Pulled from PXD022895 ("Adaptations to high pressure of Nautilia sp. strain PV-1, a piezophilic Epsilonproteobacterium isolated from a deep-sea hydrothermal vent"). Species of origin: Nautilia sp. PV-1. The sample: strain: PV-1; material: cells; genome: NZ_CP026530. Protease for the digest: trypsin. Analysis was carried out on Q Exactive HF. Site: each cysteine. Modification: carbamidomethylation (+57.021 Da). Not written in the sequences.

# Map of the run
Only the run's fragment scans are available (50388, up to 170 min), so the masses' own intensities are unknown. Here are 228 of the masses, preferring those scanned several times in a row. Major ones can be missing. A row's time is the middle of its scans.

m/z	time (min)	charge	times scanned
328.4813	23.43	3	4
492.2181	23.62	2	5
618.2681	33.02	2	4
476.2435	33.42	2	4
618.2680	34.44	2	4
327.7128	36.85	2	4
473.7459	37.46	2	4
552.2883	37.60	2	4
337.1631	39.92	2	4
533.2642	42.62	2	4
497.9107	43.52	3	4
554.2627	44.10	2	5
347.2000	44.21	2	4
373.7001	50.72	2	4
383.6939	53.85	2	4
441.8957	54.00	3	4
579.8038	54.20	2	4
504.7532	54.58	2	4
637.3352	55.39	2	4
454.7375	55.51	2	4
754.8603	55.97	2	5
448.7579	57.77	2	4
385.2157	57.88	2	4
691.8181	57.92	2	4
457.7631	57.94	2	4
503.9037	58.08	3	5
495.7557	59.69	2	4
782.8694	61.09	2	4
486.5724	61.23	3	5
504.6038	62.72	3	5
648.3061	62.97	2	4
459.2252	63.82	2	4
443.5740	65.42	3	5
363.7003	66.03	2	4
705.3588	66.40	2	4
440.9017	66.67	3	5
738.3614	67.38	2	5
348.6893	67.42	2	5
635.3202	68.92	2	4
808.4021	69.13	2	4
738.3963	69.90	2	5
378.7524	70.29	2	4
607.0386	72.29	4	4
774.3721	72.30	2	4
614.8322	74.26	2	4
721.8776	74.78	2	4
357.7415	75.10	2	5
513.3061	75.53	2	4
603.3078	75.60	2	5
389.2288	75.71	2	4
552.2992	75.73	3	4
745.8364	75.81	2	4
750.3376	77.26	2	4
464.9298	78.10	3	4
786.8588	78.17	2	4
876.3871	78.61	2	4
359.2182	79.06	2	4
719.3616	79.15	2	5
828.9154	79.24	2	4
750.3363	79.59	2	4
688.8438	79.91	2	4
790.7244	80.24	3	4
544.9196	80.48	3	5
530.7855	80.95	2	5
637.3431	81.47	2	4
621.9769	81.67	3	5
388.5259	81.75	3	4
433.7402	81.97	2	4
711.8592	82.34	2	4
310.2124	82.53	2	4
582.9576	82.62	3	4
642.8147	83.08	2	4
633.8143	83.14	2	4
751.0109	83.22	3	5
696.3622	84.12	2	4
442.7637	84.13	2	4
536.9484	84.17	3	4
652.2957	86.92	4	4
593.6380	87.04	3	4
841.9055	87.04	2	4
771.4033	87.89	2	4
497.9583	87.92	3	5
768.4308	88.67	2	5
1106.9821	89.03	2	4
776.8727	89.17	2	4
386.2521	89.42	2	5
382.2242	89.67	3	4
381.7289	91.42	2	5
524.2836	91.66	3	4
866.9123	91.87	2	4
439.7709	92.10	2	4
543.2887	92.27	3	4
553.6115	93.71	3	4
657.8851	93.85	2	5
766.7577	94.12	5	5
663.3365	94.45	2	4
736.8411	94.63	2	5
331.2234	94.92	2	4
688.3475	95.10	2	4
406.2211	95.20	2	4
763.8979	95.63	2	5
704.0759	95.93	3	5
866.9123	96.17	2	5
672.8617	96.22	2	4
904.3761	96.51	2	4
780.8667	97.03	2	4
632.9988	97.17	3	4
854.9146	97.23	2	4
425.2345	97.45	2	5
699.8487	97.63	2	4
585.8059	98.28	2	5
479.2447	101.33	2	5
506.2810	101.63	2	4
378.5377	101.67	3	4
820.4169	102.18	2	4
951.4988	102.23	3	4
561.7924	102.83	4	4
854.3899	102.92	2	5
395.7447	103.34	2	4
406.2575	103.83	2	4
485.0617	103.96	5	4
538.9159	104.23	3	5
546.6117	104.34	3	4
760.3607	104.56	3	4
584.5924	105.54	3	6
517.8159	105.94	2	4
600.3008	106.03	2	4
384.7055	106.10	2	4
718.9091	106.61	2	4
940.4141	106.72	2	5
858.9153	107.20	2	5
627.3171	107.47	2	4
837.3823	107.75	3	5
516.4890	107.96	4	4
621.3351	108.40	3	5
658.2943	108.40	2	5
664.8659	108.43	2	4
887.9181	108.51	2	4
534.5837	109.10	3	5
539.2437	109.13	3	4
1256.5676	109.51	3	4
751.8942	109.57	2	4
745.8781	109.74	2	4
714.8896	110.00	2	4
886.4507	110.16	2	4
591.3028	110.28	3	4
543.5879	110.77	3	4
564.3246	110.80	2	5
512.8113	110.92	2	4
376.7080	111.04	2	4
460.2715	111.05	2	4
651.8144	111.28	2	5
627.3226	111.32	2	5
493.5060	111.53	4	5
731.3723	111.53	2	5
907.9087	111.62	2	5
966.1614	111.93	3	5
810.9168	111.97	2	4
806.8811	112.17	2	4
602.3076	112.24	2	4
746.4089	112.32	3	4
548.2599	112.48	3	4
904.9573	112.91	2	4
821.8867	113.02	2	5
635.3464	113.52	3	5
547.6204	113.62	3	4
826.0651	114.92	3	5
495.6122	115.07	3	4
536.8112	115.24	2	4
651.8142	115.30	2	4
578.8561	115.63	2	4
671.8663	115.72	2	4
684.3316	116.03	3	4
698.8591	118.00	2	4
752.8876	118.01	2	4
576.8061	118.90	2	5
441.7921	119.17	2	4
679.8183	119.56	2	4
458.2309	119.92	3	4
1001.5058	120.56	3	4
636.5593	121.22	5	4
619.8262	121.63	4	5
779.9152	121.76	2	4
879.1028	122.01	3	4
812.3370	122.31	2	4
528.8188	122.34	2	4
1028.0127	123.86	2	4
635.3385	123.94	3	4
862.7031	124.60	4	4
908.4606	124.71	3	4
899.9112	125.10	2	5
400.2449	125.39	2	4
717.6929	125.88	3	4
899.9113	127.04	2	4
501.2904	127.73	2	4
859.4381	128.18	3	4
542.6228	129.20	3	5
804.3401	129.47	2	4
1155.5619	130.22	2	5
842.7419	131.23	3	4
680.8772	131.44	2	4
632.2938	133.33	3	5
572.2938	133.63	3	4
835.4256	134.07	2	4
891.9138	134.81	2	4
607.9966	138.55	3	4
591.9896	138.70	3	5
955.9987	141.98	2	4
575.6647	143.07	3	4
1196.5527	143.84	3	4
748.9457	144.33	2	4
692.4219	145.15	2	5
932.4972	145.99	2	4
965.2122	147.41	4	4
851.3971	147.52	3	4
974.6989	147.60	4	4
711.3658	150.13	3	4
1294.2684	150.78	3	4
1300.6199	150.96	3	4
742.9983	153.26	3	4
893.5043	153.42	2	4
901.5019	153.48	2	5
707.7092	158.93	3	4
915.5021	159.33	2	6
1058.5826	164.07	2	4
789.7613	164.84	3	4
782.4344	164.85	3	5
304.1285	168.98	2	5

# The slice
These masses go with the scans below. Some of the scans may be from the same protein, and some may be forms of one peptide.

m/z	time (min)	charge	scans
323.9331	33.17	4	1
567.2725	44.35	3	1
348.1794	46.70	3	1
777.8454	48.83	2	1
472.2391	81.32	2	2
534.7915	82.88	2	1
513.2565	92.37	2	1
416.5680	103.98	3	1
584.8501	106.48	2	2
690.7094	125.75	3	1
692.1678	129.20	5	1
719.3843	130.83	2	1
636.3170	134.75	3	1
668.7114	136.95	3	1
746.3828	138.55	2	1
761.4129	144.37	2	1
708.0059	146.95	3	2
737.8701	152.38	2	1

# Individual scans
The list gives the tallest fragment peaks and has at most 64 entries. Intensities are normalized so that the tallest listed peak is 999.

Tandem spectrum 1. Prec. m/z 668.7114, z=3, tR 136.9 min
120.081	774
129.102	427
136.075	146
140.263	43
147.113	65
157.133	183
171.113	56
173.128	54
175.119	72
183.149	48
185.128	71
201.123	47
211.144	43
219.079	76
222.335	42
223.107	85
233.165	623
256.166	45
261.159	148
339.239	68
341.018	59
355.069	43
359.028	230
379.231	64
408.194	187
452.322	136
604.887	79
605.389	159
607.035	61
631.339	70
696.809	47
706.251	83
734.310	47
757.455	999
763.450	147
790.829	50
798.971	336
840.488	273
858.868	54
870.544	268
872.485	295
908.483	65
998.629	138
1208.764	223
Peak assignments: y1+ +R at 175.119; y7+ at 757.455; y7++ at 379.231; y8+ +L at 870.544; y9+ +K at 998.629; y11+ +PL at 1208.764; y11++ at 604.887; y14++ +TTD at 763.450; y15++ +A at 798.971; y16++ +M[Oxidation] at 872.485; b2+ +FI at 261.159; b3+ +M[Oxidation] at 408.194; y16-CH4SO++ at 840.488; a2+ at 233.165; int LS-CO at 173.128; int PL-CO at 183.149; int LS at 201.123; int PL at 211.144; int M[Oxidation]A at 219.079; int PLK at 339.239; int PLKL at 452.322; imm F at 120.081
What it could be:
#1 FIM[Oxidation]ATTDPLKLPATILSR (confidence 90%)

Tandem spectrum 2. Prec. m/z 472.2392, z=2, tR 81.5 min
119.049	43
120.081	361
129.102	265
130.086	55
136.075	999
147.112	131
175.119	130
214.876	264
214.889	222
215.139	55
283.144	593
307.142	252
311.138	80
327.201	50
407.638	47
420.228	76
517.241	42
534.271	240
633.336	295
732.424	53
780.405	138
Peak assignments: y1+ +K at 147.112; y2+ +C at 307.142; y3+ +L at 420.228; y4+ +N at 534.271; y5+ +V at 633.336; y6+ +F at 780.405; b2+ +YF at 311.138; y1-H2O+ at 129.102; y1-NH3+ at 130.086; y4-NH3+ at 517.241; a2+ at 283.144; int VNL at 327.201; imm F at 120.081; imm Y at 136.075
What it could be:
#1 YFVNLCK (confidence 99%)

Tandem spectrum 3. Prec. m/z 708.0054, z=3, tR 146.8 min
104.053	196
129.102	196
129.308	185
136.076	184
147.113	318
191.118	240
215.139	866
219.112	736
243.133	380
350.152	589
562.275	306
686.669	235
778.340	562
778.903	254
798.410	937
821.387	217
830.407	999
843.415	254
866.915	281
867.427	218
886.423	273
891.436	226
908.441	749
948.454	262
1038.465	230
Peak assignments: no ion series assigned
What it could be: unknown

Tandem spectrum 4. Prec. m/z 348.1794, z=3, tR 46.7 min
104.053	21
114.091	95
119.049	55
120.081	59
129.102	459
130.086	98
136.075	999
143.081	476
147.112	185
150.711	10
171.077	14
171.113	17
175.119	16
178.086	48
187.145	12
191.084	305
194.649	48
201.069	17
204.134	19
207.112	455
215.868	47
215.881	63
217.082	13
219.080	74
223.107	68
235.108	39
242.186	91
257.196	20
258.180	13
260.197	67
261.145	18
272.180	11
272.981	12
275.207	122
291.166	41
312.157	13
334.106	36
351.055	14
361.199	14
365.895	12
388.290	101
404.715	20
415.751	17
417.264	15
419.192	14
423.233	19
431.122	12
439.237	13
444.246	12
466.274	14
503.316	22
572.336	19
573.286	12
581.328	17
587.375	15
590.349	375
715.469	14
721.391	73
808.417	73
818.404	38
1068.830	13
Peak assignments: y1+ +K at 147.112; y2+ +K at 275.207; y3+ +L at 388.290; y3++ at 194.649; y4+ +D at 503.316; y5+ +S at 590.349; y6+ +M at 721.391; y6++ at 361.199; y7+ +S at 808.417; y7++ at 404.715; b2+ +AY at 235.108; y1-H2O+ at 129.102; y1-NH3+ at 130.086; y2-H2O+ at 257.196; y2-NH3+ at 258.180; y5-H2O+ at 572.336; a2+ at 207.112; int SM-CO at 191.084; int SM-H2O at 201.069; int SM at 219.080; int LK at 242.186; int MSD at 334.106; int SDLK at 444.246; imm M at 104.053; imm Y at 136.075
What it could be:
#1 AYSMSDLKK (confidence 99%)

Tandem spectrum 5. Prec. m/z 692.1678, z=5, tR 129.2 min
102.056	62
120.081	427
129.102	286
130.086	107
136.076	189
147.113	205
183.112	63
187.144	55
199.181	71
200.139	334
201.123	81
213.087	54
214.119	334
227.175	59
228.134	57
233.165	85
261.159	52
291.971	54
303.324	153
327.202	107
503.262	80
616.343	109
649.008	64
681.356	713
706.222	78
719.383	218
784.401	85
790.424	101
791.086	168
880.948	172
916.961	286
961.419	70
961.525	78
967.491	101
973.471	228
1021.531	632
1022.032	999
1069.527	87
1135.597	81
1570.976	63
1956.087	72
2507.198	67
Peak assignments: no ion series assigned
What it could be: unassigned

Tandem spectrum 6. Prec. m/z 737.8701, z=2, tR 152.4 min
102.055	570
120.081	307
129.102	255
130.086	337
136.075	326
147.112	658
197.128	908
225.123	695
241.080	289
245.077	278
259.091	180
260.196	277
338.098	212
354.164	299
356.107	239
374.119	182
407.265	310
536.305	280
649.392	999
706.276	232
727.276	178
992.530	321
Peak assignments: y1+ +K at 147.112; y2+ +L at 260.196; y3+ +F at 407.265; y4+ +E at 536.305; y5+ +L at 649.392; y8+ +DEV at 992.530; b2+ +[Gln->pyro-Glu]-QI at 225.123; b3+ +E at 354.164; b6+ +EDE at 727.276; y1-H2O+ at 129.102; y1-NH3+ at 130.086; a2+ at 197.128; int EE-H2O at 241.080; int ED at 245.077; int EE at 259.091; int EED-H2O at 356.107; int EED at 374.119; imm E at 102.055; imm F at 120.081
What it could be:
#1 [Gln->pyro-Glu]-QIEEDEVLEFLK (confidence 99%)

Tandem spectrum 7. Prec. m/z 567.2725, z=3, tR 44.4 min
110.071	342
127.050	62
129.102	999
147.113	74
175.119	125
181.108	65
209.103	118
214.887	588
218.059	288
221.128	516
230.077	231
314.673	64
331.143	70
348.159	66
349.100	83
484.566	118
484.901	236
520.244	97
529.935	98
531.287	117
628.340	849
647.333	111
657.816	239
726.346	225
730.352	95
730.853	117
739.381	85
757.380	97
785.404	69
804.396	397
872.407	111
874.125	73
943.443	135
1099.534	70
Peak assignments: y1+ +R at 175.119; y4+ +NLE at 531.287; y5+ +P at 628.340; y5++ at 314.673; y6+ +E at 757.380; y7+ +D at 872.407; y12++ at 657.816; y13++ +H at 726.346; y13+++ at 484.566; a2+ at 221.128; int HA-CO at 181.108; int HA at 209.103; imm H at 110.071
What it could be:
#1 TFHAGDKADEPNLER (confidence 99%)

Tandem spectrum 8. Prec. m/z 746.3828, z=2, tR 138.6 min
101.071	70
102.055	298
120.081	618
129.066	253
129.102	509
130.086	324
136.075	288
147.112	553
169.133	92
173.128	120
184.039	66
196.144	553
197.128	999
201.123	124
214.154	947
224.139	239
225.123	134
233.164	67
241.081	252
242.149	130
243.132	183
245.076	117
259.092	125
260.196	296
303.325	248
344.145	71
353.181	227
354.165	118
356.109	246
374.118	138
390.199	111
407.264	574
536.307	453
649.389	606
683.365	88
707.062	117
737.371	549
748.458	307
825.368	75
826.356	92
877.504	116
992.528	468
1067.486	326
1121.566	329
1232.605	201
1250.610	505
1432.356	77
Compared with scan 6, this peptide measures about 17.03 Da heavier. Recurring here: that scan's y1+, y2+, y3+, y4+, y5+ and y8+. Moved by the same mass: that scan's b2+ to 242.149.
Peak assignments: y1+ +K at 147.112; y2+ +L at 260.196; y3+ +F at 407.264; y4+ +E at 536.307; y5+ +L at 649.389; y6+ +V at 748.458; y7+ +E at 877.504; y8+ +D at 992.528; y9+ +E at 1121.566; y10+ +E at 1250.610; b2+ +QI at 242.149; y1-H2O+ at 129.102; y1-NH3+ at 130.086; y10-H2O+ at 1232.605; b2-H2O+ at 224.139; b2-NH3+ at 225.123; b3-H2O+ at 353.181; b3-NH3+ at 354.165; b9-H2O+ at 1067.486; a1+ at 101.071; a2+ at 214.154; parent-H2O++ at 737.371; int EE-H2O at 241.081; int IE at 243.132; int ED at 245.076; int EE at 259.092; int DEV at 344.145; int EED-H2O at 356.109; int EED at 374.118; int LEF at 390.199; imm E at 102.055; imm F at 120.081
What it could be:
#1 QIEEDEVLEFLK (confidence 99%)

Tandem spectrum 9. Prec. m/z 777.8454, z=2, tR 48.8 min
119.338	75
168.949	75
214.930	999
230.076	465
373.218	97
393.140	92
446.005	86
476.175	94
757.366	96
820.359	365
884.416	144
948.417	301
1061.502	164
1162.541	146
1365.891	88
Peak assignments: y3+ +PTR at 373.218; y7+ at 820.359; y8+ +Q at 948.417; y9+ +L at 1061.502; y10+ +T at 1162.541; b2+ +DN at 230.076; b3+ +Y at 393.140; y8-CH4SO+ at 884.416; b4-H2O+ at 476.175
What it could be:
#1 DNYTLQGNM[Oxidation]EPTR (confidence 99%)

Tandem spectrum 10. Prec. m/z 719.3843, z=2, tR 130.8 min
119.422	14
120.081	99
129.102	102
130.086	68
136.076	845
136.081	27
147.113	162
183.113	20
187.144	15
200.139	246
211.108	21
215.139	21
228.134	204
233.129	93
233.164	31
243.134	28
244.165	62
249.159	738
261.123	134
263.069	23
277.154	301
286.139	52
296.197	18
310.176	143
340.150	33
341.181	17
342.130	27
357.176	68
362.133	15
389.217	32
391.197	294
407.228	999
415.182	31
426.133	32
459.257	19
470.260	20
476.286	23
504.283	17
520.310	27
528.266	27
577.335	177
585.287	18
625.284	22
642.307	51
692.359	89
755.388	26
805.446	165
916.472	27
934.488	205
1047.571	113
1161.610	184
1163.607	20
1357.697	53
Peak assignments: y1+ +K at 147.113; y2+ +Y at 310.176; y3+ +P at 407.228; y4+ +I at 520.310; y5+ +G at 577.335; y6+ +D at 692.359; y7+ +L at 805.446; y8+ +E at 934.488; y9+ +I at 1047.571; y10+ +N at 1161.610; b2+ +YL at 277.154; b3+ +N at 391.197; b4+ +I at 504.283; y1-H2O+ at 129.102; y1-NH3+ at 130.086; y3-H2O+ at 389.217; y8-H2O+ at 916.472; a2+ at 249.159; a4+ at 476.286; int LN-CO at 200.139; int IE-CO at 215.139; int LN at 228.134; int PY-CO at 233.129; int IE at 243.134; int PY at 261.123; int LDG at 286.139; int NIE at 357.176; int ELDG at 415.182; int LNIE at 470.260; imm Y at 136.076
What it could be:
#1 YLNIELDGIPYK (confidence 99%)

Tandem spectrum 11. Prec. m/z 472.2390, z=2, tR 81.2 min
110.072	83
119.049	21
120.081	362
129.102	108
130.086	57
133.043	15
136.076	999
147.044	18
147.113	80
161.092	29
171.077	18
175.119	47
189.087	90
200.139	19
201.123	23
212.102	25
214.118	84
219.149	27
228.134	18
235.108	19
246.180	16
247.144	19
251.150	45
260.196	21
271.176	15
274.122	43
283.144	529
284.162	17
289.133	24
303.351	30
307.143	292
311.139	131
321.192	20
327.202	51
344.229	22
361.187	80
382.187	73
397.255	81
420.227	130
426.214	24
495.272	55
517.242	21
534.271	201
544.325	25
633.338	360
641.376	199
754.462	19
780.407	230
Same precursor as scan 2 and at about the same time. Recurring here: that scan's b2+, y1+, y2+, y3+, y4+, y5+ and y6+.
Peak assignments: y1+ +K at 147.113; y2+ +C at 307.143; y3+ +L at 420.227; y4+ +N at 534.271; y5+ +V at 633.338; y6+ +F at 780.407; b2+ +YF at 311.139; y1-H2O+ at 129.102; y1-NH3+ at 130.086; y2-H2O+ at 289.133; y4-NH3+ at 517.242; a2+ at 283.144; int NL-CO at 200.139; int VN at 214.118; int FV-CO at 219.149; int NL at 228.134; int FV at 247.144; int LC at 274.122; int VNL at 327.202; int FVN at 361.187; imm F at 120.081; imm C(cam) at 133.043; imm Y at 136.076
What it could be:
#1 YFVNLCK (confidence 99%)

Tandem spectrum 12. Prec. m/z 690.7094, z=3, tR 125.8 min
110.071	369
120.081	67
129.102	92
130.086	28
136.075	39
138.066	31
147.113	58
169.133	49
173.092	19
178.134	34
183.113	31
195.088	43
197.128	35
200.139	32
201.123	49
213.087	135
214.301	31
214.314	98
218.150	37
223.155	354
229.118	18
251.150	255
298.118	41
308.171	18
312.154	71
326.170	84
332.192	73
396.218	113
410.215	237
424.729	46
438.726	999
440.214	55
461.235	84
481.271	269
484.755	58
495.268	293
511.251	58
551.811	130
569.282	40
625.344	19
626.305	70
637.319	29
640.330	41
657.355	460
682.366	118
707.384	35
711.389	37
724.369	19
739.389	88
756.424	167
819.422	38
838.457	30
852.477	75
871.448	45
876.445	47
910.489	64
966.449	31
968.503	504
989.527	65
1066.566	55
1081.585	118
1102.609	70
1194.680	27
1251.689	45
Peak assignments: y1+ +K at 147.113; y2+ +A at 218.150; y3+ +N at 332.192; y4+ +E at 461.235; y6+ +PV at 657.355; y7+ +V at 756.424; y8+ +D at 871.448; y9+ +P at 968.503; y9++ at 484.755; y10+ +L at 1081.585; y11+ +I at 1194.680; y12+ +G at 1251.689; y17++ at 910.489; b2+ +HI at 251.150; b5+ +FNL at 625.344; b6+ +G at 682.366; b7+ +H at 819.422; b7++ at 410.215; b8+ +G at 876.445; b8++ at 438.726; b9+ +I at 989.527; b9++ at 495.268; b10+ +L at 1102.609; b10++ at 551.811; b13++ +PDV at 707.384; y1-H2O+ at 129.102; y1-NH3+ at 130.086; y2-H2O+ at 200.139; y2-NH3+ at 201.123; y6-NH3+ at 640.330; a2+ at 223.155; int VP-CO at 169.133; int GH at 195.088; int VP at 197.128; int PD at 213.087; int VE at 229.118; int LGH at 308.171; int PDV at 312.154; int LPD at 326.170; int PVEN at 440.214; int PVENA at 511.251; int PDVPVE at 637.319; imm H at 110.071; imm F at 120.081
What it could be:
#1 HIFNLGHGILPDVPVENAK (confidence 99%)

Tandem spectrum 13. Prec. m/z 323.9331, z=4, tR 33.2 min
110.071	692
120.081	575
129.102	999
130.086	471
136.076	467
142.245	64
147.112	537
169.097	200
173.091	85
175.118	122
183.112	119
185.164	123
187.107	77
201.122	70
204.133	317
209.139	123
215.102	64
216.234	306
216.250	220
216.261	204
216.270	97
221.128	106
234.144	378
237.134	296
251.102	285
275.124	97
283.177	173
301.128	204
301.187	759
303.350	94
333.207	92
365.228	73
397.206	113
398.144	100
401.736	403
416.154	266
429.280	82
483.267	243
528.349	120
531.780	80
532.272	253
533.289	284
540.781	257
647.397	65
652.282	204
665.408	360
Peak assignments: y1+ +K at 147.112; y2+ +G at 204.133; y3+ +P at 301.187; y4+ +K at 429.280; y5+ +V at 528.349; y6+ +H at 665.408; y6++ at 333.207; y7++ +H at 401.736; y8++ +Y at 483.267; y9++ +D at 540.781; y1-H2O+ at 129.102; y1-NH3+ at 130.086; y2-NH3+ at 187.107; y3-H2O+ at 283.177; y9-H2O++ at 531.780; y9-NH3++ at 532.272; a2+ at 185.164; int HV-CO at 209.139; int VD at 215.102; int HV at 237.134; int HH at 275.124; int YH at 301.128; int HVK at 365.228; int DYH at 416.154; imm H at 110.071; imm Y at 136.076
What it could be:
#1 IVDYHHVKPGK (confidence 99%)

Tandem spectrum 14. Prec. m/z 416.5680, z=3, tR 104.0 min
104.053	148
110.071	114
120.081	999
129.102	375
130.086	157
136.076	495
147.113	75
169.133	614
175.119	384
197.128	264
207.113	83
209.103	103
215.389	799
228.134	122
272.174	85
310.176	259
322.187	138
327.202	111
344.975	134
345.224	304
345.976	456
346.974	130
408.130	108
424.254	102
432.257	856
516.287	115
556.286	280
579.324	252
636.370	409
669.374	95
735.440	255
Peak assignments: y1+ +R at 175.119; y3+ +GL at 345.224; y4+ +S at 432.257; y5+ +F at 579.324; b3+ +IAH at 322.187; b5+ +AY at 556.286; b6+ +L at 669.374; int AH at 209.103; imm H at 110.071; imm F at 120.081; imm Y at 136.076
What it could be:
#1 IAHAYLFSGLR (confidence 98%)

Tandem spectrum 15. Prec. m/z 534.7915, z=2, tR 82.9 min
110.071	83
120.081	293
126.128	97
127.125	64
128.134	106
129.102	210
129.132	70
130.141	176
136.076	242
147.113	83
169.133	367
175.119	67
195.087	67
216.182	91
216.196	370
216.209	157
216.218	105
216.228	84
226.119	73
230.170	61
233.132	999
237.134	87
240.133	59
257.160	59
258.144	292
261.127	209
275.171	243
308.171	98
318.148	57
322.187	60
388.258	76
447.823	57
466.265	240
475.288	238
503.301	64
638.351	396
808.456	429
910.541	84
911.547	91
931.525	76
Peak assignments: y1+ +K at 147.113; y2+ +Q at 275.171; y3+ +I at 388.258; y4+ +S at 475.288; y5+ +Y at 638.351; y7+ +GI at 808.456; b2+ +M[Oxidation]L at 261.127; b3+ +G at 318.148; y1-H2O+ at 129.102; y2-H2O+ at 257.160; y2-NH3+ at 258.144; a2+ at 233.132; imm Y at 136.076
What it could be:
#1 M[Oxidation]LGIYSIQK (confidence 99%)

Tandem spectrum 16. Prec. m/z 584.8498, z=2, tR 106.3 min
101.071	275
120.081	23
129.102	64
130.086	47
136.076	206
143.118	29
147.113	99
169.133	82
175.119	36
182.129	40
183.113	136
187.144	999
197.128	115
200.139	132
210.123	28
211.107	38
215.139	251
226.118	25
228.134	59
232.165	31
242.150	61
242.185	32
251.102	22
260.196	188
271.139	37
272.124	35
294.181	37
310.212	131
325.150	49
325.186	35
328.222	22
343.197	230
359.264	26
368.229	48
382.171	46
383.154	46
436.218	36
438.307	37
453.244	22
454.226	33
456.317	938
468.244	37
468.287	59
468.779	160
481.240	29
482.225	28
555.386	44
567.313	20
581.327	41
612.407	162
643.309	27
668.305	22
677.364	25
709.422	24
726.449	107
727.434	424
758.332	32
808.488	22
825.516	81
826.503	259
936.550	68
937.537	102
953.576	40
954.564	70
Peak assignments: no ion series assigned
What it could be: no peptide assigned

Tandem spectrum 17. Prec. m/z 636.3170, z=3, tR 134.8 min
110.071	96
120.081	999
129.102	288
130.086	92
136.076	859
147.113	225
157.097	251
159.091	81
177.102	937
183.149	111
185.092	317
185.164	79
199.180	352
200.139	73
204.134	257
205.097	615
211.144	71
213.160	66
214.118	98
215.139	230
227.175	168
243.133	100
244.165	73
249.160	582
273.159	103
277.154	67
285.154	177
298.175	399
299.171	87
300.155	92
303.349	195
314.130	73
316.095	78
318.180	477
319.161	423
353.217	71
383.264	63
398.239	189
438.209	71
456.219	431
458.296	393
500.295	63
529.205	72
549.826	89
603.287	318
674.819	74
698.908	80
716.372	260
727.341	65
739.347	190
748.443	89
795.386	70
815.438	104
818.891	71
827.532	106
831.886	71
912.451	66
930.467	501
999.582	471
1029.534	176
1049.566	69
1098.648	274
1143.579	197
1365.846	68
Peak assignments: y1+ +K at 147.113; y2+ +G at 204.134; y3+ +N[Deamidated] at 319.161; y4+ +H at 456.219; y5+ +F at 603.287; y6+ +L at 716.372; y7+ +V at 815.438; y8+ +D at 930.467; y9+ +V at 1029.534; y10+ +N at 1143.579; y14++ at 795.386; b2+ +GF at 205.097; b3+ +L at 318.180; y1-H2O+ at 129.102; y1-NH3+ at 130.086; y4-H2O+ at 438.209; y8-H2O+ at 912.451; a2+ at 177.102; int VL-CO at 185.164; int LL-CO at 199.180; int VL at 213.160; int NV at 214.118; int LE-CO at 215.139; int LL at 227.175; int LE at 243.133; int LEG at 300.155; imm H at 110.071; imm F at 120.081
What it could be:
#1 GFLLEGM[Oxidation]NVDVLFHN[Deamidated]GK (confidence 99%)

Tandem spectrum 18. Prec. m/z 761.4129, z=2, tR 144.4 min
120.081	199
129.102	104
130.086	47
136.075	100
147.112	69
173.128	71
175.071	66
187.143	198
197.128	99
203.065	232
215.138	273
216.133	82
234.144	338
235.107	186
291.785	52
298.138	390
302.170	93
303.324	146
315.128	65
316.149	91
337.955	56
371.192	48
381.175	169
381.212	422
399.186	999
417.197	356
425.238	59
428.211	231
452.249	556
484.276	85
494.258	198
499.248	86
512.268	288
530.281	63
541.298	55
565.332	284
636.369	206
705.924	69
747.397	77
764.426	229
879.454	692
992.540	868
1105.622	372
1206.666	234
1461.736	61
Peak assignments: y1+ +K at 147.112; y2+ +S at 234.144; y3+ +F at 381.212; y4+ +A at 452.249; y5+ +I at 565.332; y6+ +A at 636.369; y7+ +Q at 764.426; y8+ +D at 879.454; y9+ +L at 992.540; y10+ +L at 1105.622; y11+ +T at 1206.666; b2+ +DS at 203.065; b3+ +L at 316.149; b4+ +T at 417.197; b5+ +L at 530.281; y1-H2O+ at 129.102; y1-NH3+ at 130.086; y2-H2O+ at 216.133; y7-NH3+ at 747.397; b3-H2O+ at 298.138; b4-H2O+ at 399.186; b5-H2O+ at 512.268; a2+ at 175.071; int LT-CO at 187.143; int LT-H2O at 197.128; int LT at 215.138; int FS at 235.107; int SLT at 302.170; int DQA at 315.128; int LDQA at 428.211; imm F at 120.081
What it could be:
#1 DSLTLLDQAIAFSK (confidence 99%)

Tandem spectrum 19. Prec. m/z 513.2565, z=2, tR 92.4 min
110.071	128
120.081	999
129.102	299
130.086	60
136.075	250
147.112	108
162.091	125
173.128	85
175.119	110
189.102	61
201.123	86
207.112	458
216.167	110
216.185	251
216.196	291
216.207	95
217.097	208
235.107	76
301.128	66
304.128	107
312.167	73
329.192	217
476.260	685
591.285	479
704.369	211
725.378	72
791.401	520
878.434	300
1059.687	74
Peak assignments: y1+ +R at 175.119; y3+ +PG at 329.192; y4+ +F at 476.260; y5+ +D at 591.285; y6+ +L at 704.369; y7+ +S at 791.401; y8+ +S at 878.434; b2+ +FS at 235.107; y3-NH3+ at 312.167; b2-H2O+ at 217.097; b3-H2O+ at 304.128; a2+ at 207.112; int SL-CO at 173.128; int SL at 201.123; imm F at 120.081
What it could be:
#1 FSSLDFPGR (confidence 99%)

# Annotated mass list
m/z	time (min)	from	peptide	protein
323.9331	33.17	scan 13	IVDYHHVKPGK	efp
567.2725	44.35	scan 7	TFHAGDKADEPNLER	efp
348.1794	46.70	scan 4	AYSMSDLKK	efp
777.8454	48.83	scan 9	DNYTLQGNM[Oxidation]EPTR	hemE
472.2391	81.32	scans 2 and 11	YFVNLCK	hemE
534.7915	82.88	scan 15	M[Oxidation]LGIYSIQK	Anaerobic ribonucleoside-triphosphate reductase activating protein (B9L711)
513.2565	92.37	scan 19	FSSLDFPGR	Anaerobic ribonucleoside-triphosphate reductase activating protein (B9L711)
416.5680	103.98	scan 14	IAHAYLFSGLR	dnaX
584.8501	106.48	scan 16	unknown	-
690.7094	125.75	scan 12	HIFNLGHGILPDVPVENAK	hemE
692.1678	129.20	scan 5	unknown	-
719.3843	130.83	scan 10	YLNIELDGIPYK	efp
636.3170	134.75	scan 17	GFLLEGM[Oxidation]NVDVLFHN[Deamidated]GK	efp
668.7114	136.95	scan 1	FIM[Oxidation]ATTDPLKLPATILSR	dnaX
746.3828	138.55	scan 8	QIEEDEVLEFLK	Anaerobic ribonucleoside-triphosphate reductase activating protein (B9L711)
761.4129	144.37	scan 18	DSLTLLDQAIAFSK	dnaX
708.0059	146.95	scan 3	unknown	-
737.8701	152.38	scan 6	[Gln->pyro-Glu]-QIEEDEVLEFLK	Anaerobic ribonucleoside-triphosphate reductase activating protein (B9L711)

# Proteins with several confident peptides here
- Scans 1, 14 and 18: 3 peptides of DNA polymerase III subunit gamma/tau (dnaX, B9L692, Nautilia profundicola). These scans cover residues 34-44, 149-166 and 213-226 of its 493 residues.
- Scans 2, 9, 11 and 12: 3 peptides of Uroporphyrinogen decarboxylase (hemE, B9L8M1, Nautilia profundicola). These scans cover residues 274-286 and 309-334 of its 340 residues.
- Scans 4, 7, 10, 13 and 17: 5 peptides of Elongation factor P (efp, B9L9K9, Nautilia profundicola). These scans cover residues 2-33, 54-68 and 104-120 of its 187 residues.
- Scans 6, 8, 15 and 19: 3 peptides of Anaerobic ribonucleoside-triphosphate reductase activating protein (NAMH_1783, B9L711, Nautilia profundicola). These scans cover residues 1-18 and 46-57 of its 225 residues.